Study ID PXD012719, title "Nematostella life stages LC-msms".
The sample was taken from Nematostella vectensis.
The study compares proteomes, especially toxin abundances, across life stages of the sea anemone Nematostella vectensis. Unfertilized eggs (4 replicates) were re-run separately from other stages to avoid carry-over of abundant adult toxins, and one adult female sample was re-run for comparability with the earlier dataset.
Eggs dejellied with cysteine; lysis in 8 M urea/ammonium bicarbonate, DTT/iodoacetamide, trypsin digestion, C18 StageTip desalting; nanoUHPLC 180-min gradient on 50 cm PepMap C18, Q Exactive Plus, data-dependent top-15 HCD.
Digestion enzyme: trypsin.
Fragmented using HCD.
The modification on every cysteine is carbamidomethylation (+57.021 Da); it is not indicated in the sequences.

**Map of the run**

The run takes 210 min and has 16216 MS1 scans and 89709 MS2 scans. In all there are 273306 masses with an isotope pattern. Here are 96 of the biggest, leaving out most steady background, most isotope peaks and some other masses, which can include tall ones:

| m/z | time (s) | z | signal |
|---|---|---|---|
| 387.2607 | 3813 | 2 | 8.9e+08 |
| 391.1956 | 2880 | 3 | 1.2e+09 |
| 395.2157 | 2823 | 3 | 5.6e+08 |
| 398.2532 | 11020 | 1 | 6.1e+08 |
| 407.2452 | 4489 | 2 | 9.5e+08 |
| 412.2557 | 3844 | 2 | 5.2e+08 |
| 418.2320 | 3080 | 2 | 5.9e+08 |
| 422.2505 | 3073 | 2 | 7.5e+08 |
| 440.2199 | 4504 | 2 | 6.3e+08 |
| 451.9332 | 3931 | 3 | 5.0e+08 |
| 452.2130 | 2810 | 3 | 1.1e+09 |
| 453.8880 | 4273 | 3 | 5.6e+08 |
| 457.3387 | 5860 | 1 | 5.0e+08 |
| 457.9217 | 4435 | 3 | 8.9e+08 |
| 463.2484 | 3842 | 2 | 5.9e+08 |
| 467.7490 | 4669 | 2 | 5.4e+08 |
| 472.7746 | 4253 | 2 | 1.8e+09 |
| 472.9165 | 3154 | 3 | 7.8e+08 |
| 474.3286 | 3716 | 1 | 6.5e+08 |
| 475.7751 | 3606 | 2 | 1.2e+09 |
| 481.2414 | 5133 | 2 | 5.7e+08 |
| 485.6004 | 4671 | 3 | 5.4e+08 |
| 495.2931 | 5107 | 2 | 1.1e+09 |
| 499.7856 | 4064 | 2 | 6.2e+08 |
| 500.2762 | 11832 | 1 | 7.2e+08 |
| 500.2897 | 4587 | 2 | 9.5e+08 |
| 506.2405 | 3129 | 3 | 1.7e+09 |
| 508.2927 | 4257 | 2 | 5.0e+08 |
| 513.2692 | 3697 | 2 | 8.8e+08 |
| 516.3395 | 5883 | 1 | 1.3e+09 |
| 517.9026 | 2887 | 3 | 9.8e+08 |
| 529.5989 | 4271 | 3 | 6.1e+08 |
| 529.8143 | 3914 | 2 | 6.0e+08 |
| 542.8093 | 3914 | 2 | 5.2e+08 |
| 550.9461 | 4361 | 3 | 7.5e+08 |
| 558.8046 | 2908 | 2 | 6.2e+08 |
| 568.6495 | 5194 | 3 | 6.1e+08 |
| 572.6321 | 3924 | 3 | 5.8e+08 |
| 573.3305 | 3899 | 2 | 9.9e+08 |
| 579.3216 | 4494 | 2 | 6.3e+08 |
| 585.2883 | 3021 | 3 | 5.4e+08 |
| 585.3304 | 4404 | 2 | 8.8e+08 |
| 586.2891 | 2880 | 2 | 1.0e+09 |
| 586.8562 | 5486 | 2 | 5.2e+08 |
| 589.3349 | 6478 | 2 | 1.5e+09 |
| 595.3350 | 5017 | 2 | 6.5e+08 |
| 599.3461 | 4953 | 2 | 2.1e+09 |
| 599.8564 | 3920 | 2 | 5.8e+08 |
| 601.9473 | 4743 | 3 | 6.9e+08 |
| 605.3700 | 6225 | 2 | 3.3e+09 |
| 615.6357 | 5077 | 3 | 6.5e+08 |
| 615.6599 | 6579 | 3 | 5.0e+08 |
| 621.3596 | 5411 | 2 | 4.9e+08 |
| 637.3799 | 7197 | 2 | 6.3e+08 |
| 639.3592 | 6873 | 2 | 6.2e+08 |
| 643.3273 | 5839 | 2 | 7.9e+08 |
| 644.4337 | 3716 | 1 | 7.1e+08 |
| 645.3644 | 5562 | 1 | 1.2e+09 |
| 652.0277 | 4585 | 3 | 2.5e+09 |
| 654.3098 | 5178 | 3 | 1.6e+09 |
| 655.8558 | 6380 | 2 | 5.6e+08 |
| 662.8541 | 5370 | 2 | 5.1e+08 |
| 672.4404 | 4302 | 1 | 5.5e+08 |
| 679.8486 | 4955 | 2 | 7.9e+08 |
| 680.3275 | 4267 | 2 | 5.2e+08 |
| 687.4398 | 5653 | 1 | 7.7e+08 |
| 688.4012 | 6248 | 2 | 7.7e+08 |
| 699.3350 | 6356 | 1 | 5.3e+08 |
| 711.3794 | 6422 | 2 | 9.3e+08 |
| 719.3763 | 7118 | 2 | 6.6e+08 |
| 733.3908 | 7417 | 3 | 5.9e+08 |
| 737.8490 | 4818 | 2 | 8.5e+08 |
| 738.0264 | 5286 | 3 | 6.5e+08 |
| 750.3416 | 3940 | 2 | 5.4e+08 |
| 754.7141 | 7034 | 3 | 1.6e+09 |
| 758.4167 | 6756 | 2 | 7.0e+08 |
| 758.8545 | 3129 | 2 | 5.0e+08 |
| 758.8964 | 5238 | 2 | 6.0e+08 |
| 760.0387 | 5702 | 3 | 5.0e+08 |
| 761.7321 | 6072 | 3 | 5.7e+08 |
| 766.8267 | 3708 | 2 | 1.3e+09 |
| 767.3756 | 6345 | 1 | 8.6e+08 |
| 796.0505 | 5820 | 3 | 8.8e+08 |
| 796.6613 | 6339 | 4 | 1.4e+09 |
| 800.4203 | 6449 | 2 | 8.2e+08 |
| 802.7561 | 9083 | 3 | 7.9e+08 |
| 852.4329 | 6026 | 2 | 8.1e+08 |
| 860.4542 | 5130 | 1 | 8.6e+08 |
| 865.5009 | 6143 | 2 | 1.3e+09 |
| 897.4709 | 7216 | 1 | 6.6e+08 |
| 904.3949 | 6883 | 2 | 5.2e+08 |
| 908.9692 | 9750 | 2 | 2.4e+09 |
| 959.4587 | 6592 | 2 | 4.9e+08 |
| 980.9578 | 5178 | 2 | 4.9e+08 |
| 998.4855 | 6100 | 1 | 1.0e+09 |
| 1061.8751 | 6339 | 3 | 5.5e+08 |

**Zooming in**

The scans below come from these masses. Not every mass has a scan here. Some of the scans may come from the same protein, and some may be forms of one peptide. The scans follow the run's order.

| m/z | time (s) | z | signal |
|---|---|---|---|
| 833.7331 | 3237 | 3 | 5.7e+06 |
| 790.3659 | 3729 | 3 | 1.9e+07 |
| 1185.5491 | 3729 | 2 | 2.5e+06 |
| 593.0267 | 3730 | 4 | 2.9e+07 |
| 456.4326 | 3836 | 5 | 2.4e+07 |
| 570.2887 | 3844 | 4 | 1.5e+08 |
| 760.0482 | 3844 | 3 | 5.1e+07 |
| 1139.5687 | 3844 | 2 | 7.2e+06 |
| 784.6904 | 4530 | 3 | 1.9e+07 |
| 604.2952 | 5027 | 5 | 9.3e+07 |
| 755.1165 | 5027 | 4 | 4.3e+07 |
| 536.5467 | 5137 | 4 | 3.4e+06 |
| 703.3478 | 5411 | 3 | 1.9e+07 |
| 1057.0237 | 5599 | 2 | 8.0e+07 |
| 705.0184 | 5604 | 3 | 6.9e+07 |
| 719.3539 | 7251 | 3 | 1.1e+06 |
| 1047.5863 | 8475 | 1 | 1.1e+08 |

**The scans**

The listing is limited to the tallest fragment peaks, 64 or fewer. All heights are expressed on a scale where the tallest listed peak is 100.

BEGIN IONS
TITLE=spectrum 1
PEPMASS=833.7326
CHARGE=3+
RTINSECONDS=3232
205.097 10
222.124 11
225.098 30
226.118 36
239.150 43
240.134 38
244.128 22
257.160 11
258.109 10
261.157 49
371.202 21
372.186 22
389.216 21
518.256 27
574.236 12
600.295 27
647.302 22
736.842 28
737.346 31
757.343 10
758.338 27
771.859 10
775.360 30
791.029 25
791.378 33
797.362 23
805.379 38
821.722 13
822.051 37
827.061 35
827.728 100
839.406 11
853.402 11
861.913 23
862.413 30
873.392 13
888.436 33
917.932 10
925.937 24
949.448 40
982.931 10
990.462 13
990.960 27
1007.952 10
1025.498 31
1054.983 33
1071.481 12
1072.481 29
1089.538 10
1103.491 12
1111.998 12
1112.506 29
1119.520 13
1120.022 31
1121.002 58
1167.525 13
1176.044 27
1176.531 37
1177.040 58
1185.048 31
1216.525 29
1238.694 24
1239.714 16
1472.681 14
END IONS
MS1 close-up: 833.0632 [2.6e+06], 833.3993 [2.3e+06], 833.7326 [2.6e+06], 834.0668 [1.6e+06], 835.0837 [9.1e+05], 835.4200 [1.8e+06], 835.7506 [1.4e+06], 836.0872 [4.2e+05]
Candidate: KQVEDERTELEDHLQEEQNK via the M+2 peak
Estimated confidence: 0.99
Assigned peaks: [(239.150, "b2-H2O"), (240.134, "b2-NH3"), (244.128, "y2-NH3"), (257.160, "b2"), (258.109, "int(QE)"), (261.157, "y2"), (371.202, "y3-H2O"), (372.186, "y3-NH3"), (389.216, "y3"), (518.256, "y4"), (600.295, "b5"), (647.302, "y5"), (736.842, "b12^2"), (737.346, "b12^2 iso1"), (757.343, "y6-H2O"), (758.338, "y6-NH3"), (775.360, "y6"), (805.379, "b13^2"), (827.061, "prec-H2O^3"), (853.402, "b14-NH3^2"), (861.913, "b14^2"), (862.413, "b14^2 iso1"), (888.436, "y7"), (925.937, "b15^2"), (949.448, "y15^2"), (990.462, "b16^2"), (990.960, "b16^2 iso1"), (1025.498, "y8"), (1054.983, "b17^2"), (1071.481, "y17^2"), (1111.998, "y18-H2O^2"), (1112.506, "y18-NH3^2"), (1121.002, "y18^2"), (1167.525, "b19-NH3^2"), (1176.044, "b19^2"), (1176.531, "y19-NH3^2"), (1177.040, "y19-NH3^2 iso1"), (1185.048, "y19^2"), (1472.681, "b12")]

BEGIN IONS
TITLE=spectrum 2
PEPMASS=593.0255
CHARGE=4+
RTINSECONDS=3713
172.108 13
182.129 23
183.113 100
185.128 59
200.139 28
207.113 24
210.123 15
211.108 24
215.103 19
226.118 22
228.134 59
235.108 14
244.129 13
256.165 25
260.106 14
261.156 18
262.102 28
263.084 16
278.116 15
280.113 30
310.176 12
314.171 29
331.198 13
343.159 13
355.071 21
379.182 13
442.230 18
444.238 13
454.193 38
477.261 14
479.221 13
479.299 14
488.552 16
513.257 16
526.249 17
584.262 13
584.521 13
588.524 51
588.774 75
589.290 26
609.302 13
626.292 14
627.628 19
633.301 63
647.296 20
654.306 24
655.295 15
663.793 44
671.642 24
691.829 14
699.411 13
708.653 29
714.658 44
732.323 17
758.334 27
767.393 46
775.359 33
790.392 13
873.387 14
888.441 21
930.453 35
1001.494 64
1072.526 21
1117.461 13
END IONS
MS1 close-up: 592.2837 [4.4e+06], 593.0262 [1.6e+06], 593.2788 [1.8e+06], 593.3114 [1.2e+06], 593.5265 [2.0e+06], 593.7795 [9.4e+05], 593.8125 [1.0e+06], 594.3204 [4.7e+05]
Candidate: QVEDERTELEDHLQEEQNK
Estimated confidence: 0.99
Assigned peaks: [(200.139, "a2"), (210.123, "b2-H2O"), (211.108, "b2-NH3"), (228.134, "b2"), (244.129, "y2-NH3"), (261.156, "y2"), (379.182, "b6^2"), (454.193, "b4-H2O"), (513.257, "y8^2"), (588.524, "prec-H2O^4"), (588.774, "prec-NH3^4"), (633.301, "y15^3"), (647.296, "y5"), (663.793, "b11-H2O^2"), (671.642, "y16^3"), (691.829, "y11^2"), (714.658, "y17^3"), (732.323, "b12-H2O^2"), (758.334, "y6-NH3"), (775.359, "y6"), (888.441, "y7")]

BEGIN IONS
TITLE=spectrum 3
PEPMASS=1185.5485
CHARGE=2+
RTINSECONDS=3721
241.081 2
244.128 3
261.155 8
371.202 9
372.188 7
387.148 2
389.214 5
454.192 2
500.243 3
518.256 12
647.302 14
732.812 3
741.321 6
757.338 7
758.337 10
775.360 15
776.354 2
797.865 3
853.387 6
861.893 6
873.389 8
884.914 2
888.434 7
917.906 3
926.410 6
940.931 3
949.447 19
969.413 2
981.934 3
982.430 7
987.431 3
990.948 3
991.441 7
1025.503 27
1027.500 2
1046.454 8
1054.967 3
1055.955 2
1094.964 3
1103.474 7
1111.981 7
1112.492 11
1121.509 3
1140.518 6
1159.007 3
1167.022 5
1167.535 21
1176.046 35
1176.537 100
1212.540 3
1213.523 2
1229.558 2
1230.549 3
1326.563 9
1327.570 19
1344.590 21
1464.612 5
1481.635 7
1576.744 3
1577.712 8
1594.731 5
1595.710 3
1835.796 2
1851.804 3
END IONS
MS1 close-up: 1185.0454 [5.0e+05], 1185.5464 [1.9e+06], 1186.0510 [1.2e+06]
Candidate: QVEDERTELEDHLQEEQNK via the M+1 peak
Estimated confidence: 0.99
Assigned peaks: [(244.128, "y2-NH3"), (261.155, "y2"), (371.202, "y3-H2O"), (372.188, "y3-NH3"), (387.148, "int(QEE)"), (389.214, "y3"), (454.192, "b4-H2O"), (500.243, "y4-H2O"), (518.256, "y4"), (647.302, "y5"), (732.812, "b12-NH3^2"), (741.321, "b12^2"), (757.338, "b6"), (758.337, "y6-NH3"), (775.360, "y6"), (797.865, "b13^2"), (853.387, "b14-NH3^2"), (861.893, "b14^2"), (884.914, "y14^2"), (888.434, "y7"), (917.906, "b15-NH3^2"), (926.410, "b15^2"), (940.931, "y15-NH3^2"), (949.447, "y15^2"), (969.413, "b8-H2O"), (981.934, "b16-H2O^2"), (982.430, "b16-NH3^2"), (987.431, "b8"), (990.948, "b16^2"), (991.441, "b16^2 iso1"), (1025.503, "y8"), (1046.454, "b17-NH3^2"), (1054.967, "b17^2"), (1103.474, "b18-NH3^2"), (1111.981, "b18^2"), (1112.492, "y18-NH3^2"), (1140.518, "y9"), (1176.046, "prec-H2O^2"), (1176.537, "prec-NH3^2"), (1212.540, "b10-NH3"), (1229.558, "b10"), (1326.563, "b11-H2O"), (1327.570, "b11-NH3"), (1344.590, "b11"), (1464.612, "b12-NH3"), (1481.635, "b12"), (1576.744, "b13-H2O"), (1577.712, "b13-NH3"), (1594.731, "b13"), (1595.710, "y13-NH3"), (1851.804, "b15")]

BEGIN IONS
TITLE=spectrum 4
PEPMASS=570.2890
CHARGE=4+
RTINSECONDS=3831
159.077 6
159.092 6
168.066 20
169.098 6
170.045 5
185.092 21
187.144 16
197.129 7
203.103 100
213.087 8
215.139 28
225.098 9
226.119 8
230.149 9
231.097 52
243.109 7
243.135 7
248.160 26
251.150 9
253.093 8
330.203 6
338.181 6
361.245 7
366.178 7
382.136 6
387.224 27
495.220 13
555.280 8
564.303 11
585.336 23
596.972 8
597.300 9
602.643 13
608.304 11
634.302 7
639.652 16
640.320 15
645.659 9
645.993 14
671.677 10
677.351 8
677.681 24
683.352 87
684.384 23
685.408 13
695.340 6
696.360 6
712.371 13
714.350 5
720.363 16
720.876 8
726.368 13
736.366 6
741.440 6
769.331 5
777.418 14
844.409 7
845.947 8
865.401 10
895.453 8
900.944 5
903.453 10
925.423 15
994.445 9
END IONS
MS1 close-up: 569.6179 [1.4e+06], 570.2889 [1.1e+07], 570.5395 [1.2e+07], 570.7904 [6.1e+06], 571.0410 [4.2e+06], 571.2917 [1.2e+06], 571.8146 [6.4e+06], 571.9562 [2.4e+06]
Candidate: TELEDHLQEEQNKVSHLTK
Estimated confidence: 0.99
Assigned peaks: [(187.144, "int(LT-CO)"), (197.129, "int(LT-H2O)"), (203.103, "a2"), (213.087, "b2-H2O"), (215.139, "int(LT)"), (225.098, "int(SH)"), (230.149, "y2-H2O"), (231.097, "b2"), (243.109, "int(QN)"), (243.135, "int(EL)"), (248.160, "y2"), (251.150, "int(HL)"), (253.093, "int(DH)"), (338.181, "int(SHL)"), (361.245, "y3"), (366.178, "int(DHL)"), (382.136, "int(EDH)"), (495.220, "int(LEDH)"), (564.303, "y14^3"), (585.336, "y5"), (602.643, "y15^3"), (645.659, "y16^3"), (645.993, "y16^3 iso1"), (683.352, "y17^3"), (720.876, "y12^2"), (726.368, "y18^3"), (777.418, "y13^2"), (845.947, "y14^2"), (903.453, "y15^2")]

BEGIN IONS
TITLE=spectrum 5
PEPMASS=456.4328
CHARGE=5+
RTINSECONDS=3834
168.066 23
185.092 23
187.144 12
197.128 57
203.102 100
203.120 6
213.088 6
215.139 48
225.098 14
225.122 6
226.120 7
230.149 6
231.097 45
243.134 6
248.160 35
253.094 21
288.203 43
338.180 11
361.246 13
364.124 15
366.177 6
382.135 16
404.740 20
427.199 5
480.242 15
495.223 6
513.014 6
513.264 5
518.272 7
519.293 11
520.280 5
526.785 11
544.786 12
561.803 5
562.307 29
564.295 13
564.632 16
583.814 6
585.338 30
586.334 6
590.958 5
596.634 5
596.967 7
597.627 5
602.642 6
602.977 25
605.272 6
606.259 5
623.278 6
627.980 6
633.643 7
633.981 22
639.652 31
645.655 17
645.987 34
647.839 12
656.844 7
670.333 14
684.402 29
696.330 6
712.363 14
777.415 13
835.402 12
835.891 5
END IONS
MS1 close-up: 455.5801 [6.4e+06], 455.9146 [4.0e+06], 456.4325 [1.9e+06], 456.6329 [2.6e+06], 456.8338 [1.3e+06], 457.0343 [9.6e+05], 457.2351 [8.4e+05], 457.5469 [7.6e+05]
Same neutral mass as scan 4, in a different charge state and at about the same time. Recurring here: scan 4's b2, y2, y3, y5, y13^2, y14^3, y15^3 and y16^3.
Candidate: TELEDHLQEEQNKVSHLTK
Estimated confidence: 0.99
Assigned peaks: [(203.102, "a2"), (213.088, "b2-H2O"), (230.149, "y2-H2O"), (231.097, "b2"), (248.160, "y2"), (338.180, "int(SHL)"), (361.246, "y3"), (364.124, "int(EDH-H2O)"), (366.177, "int(DHL)"), (382.135, "int(EDH)"), (519.293, "y9-NH3^2"), (564.295, "y14^3"), (564.632, "y14^3 iso1"), (583.814, "y10-NH3^2"), (585.338, "y5"), (602.642, "y15^3"), (645.655, "y16^3"), (645.987, "y16^3 iso1"), (647.839, "y11-H2O^2"), (656.844, "y11^2"), (684.402, "y6"), (712.363, "y12-NH3^2"), (777.415, "y13^2")]

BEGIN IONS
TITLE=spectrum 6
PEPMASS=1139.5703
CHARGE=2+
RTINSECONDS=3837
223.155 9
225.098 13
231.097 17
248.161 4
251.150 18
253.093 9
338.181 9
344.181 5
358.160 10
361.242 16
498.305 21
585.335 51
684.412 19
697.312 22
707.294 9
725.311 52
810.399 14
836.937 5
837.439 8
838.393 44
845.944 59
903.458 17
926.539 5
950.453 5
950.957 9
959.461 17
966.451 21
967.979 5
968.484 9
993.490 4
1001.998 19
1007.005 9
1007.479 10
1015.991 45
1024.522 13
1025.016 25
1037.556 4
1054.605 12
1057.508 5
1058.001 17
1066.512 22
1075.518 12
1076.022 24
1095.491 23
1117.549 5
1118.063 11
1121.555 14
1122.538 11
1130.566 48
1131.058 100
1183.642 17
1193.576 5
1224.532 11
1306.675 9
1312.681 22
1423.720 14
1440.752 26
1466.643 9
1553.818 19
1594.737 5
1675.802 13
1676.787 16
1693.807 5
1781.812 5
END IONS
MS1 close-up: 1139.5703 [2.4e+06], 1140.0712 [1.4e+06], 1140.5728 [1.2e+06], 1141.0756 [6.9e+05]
The same neutral mass as scan 4, at another charge and at about the same time. Shared peaks include scan 4's b2, y2, y3, y5, y14^2 and y15^2.
Candidate: TELEDHLQEEQNKVSHLTK
Estimated confidence: 0.99
Assigned peaks: [(223.155, "int(HL-CO)"), (225.098, "int(SH)"), (231.097, "b2"), (248.161, "y2"), (251.150, "int(HL)"), (253.093, "int(DH)"), (338.181, "int(SHL)"), (344.181, "b3"), (358.160, "int(LED)"), (361.242, "y3"), (498.305, "y4"), (585.335, "y5"), (684.412, "y6"), (697.312, "a6"), (707.294, "b6-H2O"), (725.311, "b6"), (810.399, "a7"), (836.937, "y14-H2O^2"), (837.439, "y14-NH3^2"), (838.393, "b7"), (845.944, "y14^2"), (903.458, "y15^2"), (926.539, "y8"), (950.453, "b16-H2O^2"), (950.957, "b16-H2O^2 iso1"), (959.461, "b16^2"), (966.451, "b8"), (967.979, "y16^2"), (968.484, "y16^2 iso1"), (1007.479, "b17-NH3^2"), (1015.991, "b17^2"), (1024.522, "y17^2"), (1025.016, "y17^2 iso1"), (1037.556, "y9-NH3"), (1054.605, "y9"), (1057.508, "b18-H2O^2"), (1058.001, "b18-NH3^2"), (1066.512, "b18^2"), (1095.491, "b9"), (1130.566, "prec-H2O^2"), (1131.058, "prec-NH3^2"), (1183.642, "y10"), (1224.532, "b10"), (1312.681, "y11"), (1423.720, "y12-NH3"), (1440.752, "y12"), (1466.643, "b12"), (1553.818, "y13"), (1594.737, "b13"), (1675.802, "b14-H2O"), (1676.787, "b14-NH3"), (1693.807, "b14")]

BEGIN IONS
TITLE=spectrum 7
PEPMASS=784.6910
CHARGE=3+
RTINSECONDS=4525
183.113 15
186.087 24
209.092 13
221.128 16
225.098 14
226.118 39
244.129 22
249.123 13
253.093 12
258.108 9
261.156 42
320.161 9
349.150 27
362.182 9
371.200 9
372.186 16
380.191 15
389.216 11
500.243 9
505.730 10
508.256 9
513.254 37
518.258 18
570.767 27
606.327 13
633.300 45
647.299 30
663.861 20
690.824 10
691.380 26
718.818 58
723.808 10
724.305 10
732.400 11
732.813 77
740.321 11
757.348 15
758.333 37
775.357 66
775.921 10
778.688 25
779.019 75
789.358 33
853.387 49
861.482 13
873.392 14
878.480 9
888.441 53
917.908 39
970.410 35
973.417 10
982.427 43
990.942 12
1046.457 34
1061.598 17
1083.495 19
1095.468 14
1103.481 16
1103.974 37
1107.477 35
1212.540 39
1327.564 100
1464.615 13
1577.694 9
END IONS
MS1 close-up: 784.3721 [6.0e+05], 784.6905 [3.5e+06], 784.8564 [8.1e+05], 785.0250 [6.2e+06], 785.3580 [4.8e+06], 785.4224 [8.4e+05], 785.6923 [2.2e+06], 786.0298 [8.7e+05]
Against scan 2, the neutral mass is about 17.02 Da lighter. The peaks in common include that scan's y2, y5, y6, y7 and y8^2.
Candidate: (pyro)-QVEDERTELEDHLQEEQNK
Estimated confidence: 0.99
Assigned peaks: [(183.113, "a2"), (225.098, "int(DH-CO)"), (244.129, "y2-NH3"), (253.093, "int(DH)"), (258.108, "int(QE)"), (261.156, "y2"), (371.200, "y3-H2O"), (372.186, "y3-NH3"), (389.216, "y3"), (500.243, "y4-H2O"), (513.254, "y8^2"), (518.258, "y4"), (570.767, "y9^2"), (647.299, "y5"), (723.808, "b12-H2O^2"), (724.305, "b12-NH3^2"), (732.813, "b12^2"), (740.321, "b6"), (757.348, "y6-H2O"), (758.333, "y6-NH3"), (775.357, "y6"), (778.688, "prec-H2O^3"), (779.019, "prec-NH3^3"), (789.358, "b13^2"), (853.387, "b14^2"), (888.441, "y7"), (917.908, "b15^2"), (970.410, "b8"), (973.417, "b16-H2O^2"), (982.427, "b16^2"), (1046.457, "b17^2"), (1083.495, "b9"), (1103.481, "b18^2"), (1103.974, "b18^2 iso1"), (1212.540, "b10"), (1327.564, "b11"), (1464.615, "b12"), (1577.694, "b13")]

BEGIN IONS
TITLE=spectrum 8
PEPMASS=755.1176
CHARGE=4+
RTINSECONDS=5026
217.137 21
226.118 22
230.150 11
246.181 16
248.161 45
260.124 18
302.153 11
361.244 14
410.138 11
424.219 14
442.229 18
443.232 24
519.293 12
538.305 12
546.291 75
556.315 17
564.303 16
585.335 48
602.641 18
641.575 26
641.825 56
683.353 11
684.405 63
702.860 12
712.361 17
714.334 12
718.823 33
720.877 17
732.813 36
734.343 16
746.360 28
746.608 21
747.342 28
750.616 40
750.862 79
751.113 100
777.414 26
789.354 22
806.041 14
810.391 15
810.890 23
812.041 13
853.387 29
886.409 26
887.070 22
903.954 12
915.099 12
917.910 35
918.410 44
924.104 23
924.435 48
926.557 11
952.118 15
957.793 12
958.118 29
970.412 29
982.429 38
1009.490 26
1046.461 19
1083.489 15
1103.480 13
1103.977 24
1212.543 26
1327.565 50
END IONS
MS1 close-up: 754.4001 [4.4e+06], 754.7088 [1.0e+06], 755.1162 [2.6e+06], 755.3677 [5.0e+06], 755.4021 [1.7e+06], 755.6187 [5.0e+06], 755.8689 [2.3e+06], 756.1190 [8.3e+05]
Against scan 7, this peptide measures about 665.39 Da heavier. Recurring here: that scan's b11, b12^2, b13^2, b14^2, b15^2, b16^2, b17^2 and b18^2.
Candidate: (pyro)-QVEDERTELEDHLQEEQNKVSHLTK
Estimated confidence: 0.99
Assigned peaks: [(230.150, "y2-H2O"), (248.161, "y2"), (361.244, "y3"), (519.293, "y9-NH3^2"), (564.303, "y14^3"), (585.335, "y5"), (602.641, "y15^3"), (683.353, "y17^3"), (684.405, "y6"), (712.361, "y12-NH3^2"), (720.877, "y12^2"), (732.813, "b12^2"), (750.616, "prec-H2O^4"), (750.862, "prec-NH3^4"), (751.113, "prec-NH3^4 iso1"), (777.414, "y13^2"), (789.354, "b13^2"), (853.387, "b14^2"), (886.409, "b22^3"), (917.910, "b15^2"), (918.410, "b15^2 iso1"), (924.104, "b23^3"), (924.435, "b23^3 iso1"), (957.793, "b24^3"), (970.412, "b8"), (982.429, "b16^2"), (1046.461, "b17^2"), (1083.489, "b9"), (1103.480, "b18^2"), (1103.977, "b18^2 iso1"), (1212.543, "b10"), (1327.565, "b11")]

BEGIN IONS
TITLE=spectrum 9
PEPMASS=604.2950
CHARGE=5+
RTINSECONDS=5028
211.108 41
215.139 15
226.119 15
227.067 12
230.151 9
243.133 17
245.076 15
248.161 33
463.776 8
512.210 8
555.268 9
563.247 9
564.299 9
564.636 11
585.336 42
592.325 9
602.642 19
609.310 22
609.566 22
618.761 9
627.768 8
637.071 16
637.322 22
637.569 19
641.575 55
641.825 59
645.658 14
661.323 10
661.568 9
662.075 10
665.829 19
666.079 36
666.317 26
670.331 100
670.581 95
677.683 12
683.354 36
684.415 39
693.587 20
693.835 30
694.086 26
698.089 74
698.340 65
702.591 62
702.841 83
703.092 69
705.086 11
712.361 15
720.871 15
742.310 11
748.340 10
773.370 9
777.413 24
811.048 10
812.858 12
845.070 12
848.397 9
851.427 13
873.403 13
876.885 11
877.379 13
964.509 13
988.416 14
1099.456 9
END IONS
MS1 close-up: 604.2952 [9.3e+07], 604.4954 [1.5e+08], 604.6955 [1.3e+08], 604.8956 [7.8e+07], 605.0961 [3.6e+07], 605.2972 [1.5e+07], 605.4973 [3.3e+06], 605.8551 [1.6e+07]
The same neutral mass as scan 8, at another charge and at about the same time. The peaks in common include scan 8's y2, y5, y12^2, y13^2, y14^3, y15^3 and y17^3.
Candidate: (pyro)-QVEDERTELEDHLQEEQNKVSHLTK
Estimated confidence: 0.99
Assigned peaks: [(211.108, "b2"), (230.151, "y2-H2O"), (248.161, "y2"), (463.776, "y8^2"), (564.299, "y14^3"), (564.636, "y14^3 iso1"), (585.336, "y5"), (592.325, "y10^2"), (602.642, "y15^3"), (645.658, "y16^3"), (683.354, "y17^3"), (712.361, "y12-NH3^2"), (720.871, "y12^2"), (777.413, "y13^2")]

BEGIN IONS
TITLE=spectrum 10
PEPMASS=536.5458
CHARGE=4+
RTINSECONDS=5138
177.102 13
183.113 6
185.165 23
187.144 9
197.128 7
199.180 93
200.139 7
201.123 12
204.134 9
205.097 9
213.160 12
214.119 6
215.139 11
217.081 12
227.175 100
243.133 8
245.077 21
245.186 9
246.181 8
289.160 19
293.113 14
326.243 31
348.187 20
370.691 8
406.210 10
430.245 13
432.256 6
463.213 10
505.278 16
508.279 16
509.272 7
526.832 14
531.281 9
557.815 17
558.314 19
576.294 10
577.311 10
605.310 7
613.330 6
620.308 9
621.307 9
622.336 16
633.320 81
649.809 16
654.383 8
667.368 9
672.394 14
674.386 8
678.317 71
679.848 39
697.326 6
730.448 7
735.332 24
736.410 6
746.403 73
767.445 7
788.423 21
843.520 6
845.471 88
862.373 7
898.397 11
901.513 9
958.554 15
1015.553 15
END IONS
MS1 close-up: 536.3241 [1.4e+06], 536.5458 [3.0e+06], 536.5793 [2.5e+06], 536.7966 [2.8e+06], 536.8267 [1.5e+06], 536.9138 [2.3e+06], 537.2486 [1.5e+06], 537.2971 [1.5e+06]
Candidate: LKLESTLDEVNLNLEREK
Estimated confidence: 0.90
Assigned peaks: [(432.256, "y3"), (508.279, "y8^2"), (557.815, "y9^2"), (558.314, "y9^2 iso1"), (622.336, "y10^2"), (654.383, "b6-H2O"), (672.394, "b6"), (674.386, "y5"), (679.848, "y11^2"), (788.423, "y6"), (901.513, "y7"), (1015.553, "y8")]

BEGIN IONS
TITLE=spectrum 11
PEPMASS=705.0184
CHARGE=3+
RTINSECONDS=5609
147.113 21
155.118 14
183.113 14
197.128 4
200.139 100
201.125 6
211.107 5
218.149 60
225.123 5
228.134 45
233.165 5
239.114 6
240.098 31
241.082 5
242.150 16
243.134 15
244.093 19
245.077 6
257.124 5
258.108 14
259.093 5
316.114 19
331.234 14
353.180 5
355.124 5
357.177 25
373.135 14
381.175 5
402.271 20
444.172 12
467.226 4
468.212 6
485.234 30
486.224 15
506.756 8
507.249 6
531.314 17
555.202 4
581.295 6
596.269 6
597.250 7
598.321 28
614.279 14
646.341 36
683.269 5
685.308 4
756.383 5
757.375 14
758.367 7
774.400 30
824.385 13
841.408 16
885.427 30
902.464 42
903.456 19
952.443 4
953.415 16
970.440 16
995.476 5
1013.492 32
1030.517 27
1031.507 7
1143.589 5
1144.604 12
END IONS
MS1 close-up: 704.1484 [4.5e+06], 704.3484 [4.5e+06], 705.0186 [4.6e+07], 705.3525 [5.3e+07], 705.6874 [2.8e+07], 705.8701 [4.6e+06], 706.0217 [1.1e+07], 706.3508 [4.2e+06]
Candidate: NIEQLNEELQQQDEAIAK
Estimated confidence: 0.99
Assigned peaks: [(147.113, "y1"), (200.139, "a2"), (201.125, "y2-NH3"), (211.107, "b2-NH3"), (218.149, "y2"), (225.123, "int(IE-H2O)"), (228.134, "b2"), (240.098, "int(EQ-H2O)"), (241.082, "int(EE-H2O)"), (242.150, "int(QL)"), (243.134, "int(IE)"), (244.093, "int(NE)"), (245.077, "int(DE)"), (257.124, "int(QQ)"), (258.108, "int(EQ)"), (259.093, "int(EE)"), (316.114, "int(DEA)"), (331.234, "y3"), (355.124, "int(NEE-H2O)"), (357.177, "b3"), (373.135, "int(NEE)"), (402.271, "y4"), (444.172, "int(QDEA)"), (467.226, "b4-H2O"), (468.212, "b4-NH3"), (485.234, "b4"), (506.756, "y9-H2O^2"), (507.249, "y9-NH3^2"), (531.314, "y5"), (581.295, "b5-NH3"), (598.321, "b5"), (646.341, "y6"), (756.383, "y7-H2O"), (757.375, "y7-NH3"), (758.367, "y13^2"), (774.400, "y7"), (824.385, "b7-NH3"), (841.408, "b7"), (885.427, "y8-NH3"), (902.464, "y8"), (952.443, "b8-H2O"), (953.415, "b8-NH3"), (970.440, "b8"), (1013.492, "y9-NH3"), (1030.517, "y9")]

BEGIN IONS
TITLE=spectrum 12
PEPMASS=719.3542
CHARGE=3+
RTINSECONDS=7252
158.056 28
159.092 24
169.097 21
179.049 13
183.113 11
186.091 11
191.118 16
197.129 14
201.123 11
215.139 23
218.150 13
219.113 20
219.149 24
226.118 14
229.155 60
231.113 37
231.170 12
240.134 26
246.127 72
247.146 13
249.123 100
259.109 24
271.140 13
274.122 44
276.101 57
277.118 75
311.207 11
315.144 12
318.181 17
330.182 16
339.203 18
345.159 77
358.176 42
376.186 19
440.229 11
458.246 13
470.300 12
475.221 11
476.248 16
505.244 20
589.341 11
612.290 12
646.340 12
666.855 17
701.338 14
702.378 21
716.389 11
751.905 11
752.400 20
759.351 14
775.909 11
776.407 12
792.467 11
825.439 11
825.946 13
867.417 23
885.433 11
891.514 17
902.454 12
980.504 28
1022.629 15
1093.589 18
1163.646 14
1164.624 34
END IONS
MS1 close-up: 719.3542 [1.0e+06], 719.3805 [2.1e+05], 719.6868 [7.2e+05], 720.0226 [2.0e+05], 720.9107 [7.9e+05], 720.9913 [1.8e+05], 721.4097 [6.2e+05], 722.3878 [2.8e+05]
Candidate: (carb)-NIEQLNEELQQQDEAIAK
Estimated confidence: 0.40
Assigned peaks: [(158.056, "b1"), (201.123, "y2-NH3"), (218.150, "y2"), (271.140, "b2"), (646.340, "y6"), (701.338, "y12^2"), (885.433, "y8-NH3"), (902.454, "y8")]

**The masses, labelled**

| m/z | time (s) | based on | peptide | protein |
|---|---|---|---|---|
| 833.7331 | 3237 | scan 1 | KQVEDERTELEDHLQEEQNK via the M+2 peak | Myosin motor domain-containing protein (A7RUF8) |
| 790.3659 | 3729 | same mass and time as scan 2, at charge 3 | QVEDERTELEDHLQEEQNK | Myosin motor domain-containing protein (A7RUF8) |
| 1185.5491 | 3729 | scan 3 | QVEDERTELEDHLQEEQNK via the M+1 peak | Myosin motor domain-containing protein (A7RUF8) |
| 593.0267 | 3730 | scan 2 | QVEDERTELEDHLQEEQNK | Myosin motor domain-containing protein (A7RUF8) |
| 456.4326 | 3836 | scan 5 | TELEDHLQEEQNKVSHLTK | Myosin motor domain-containing protein (A7RUF8) |
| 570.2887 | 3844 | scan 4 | TELEDHLQEEQNKVSHLTK | Myosin motor domain-containing protein (A7RUF8) |
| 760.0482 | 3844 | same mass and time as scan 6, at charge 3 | TELEDHLQEEQNKVSHLTK | Myosin motor domain-containing protein (A7RUF8) |
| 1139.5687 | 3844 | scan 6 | TELEDHLQEEQNKVSHLTK | Myosin motor domain-containing protein (A7RUF8) |
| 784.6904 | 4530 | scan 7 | (pyro)-QVEDERTELEDHLQEEQNK | Myosin motor domain-containing protein (A7RUF8) |
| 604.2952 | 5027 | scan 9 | (pyro)-QVEDERTELEDHLQEEQNKVSHLTK | Myosin motor domain-containing protein (A7RUF8) |
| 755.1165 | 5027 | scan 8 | (pyro)-QVEDERTELEDHLQEEQNKVSHLTK | Myosin motor domain-containing protein (A7RUF8) |
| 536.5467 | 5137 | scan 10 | LKLESTLDEVNLNLEREK | Myosin motor domain-containing protein (A7RUF8) |
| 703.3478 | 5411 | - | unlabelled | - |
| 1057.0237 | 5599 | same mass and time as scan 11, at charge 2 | NIEQLNEELQQQDEAIAK | Myosin motor domain-containing protein (A7RUF8) |
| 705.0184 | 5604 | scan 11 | NIEQLNEELQQQDEAIAK | Myosin motor domain-containing protein (A7RUF8) |
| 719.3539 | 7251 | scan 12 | (carb)-NIEQLNEELQQQDEAIAK (only a guess) | Myosin motor domain-containing protein (A7RUF8), if the peptide is right |
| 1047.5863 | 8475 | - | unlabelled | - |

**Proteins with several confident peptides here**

- Scans 1, 2, 3, 4, 5, 6, 7, 8, 9, 10 and 11: 6 peptides of Myosin motor domain-containing protein (NEMVEDRAFT_v1g60683, A7RUF8). These scans cover residues 256-273, 279-304 and 307-324 of its 513 residues. Scan 12 may belong here too.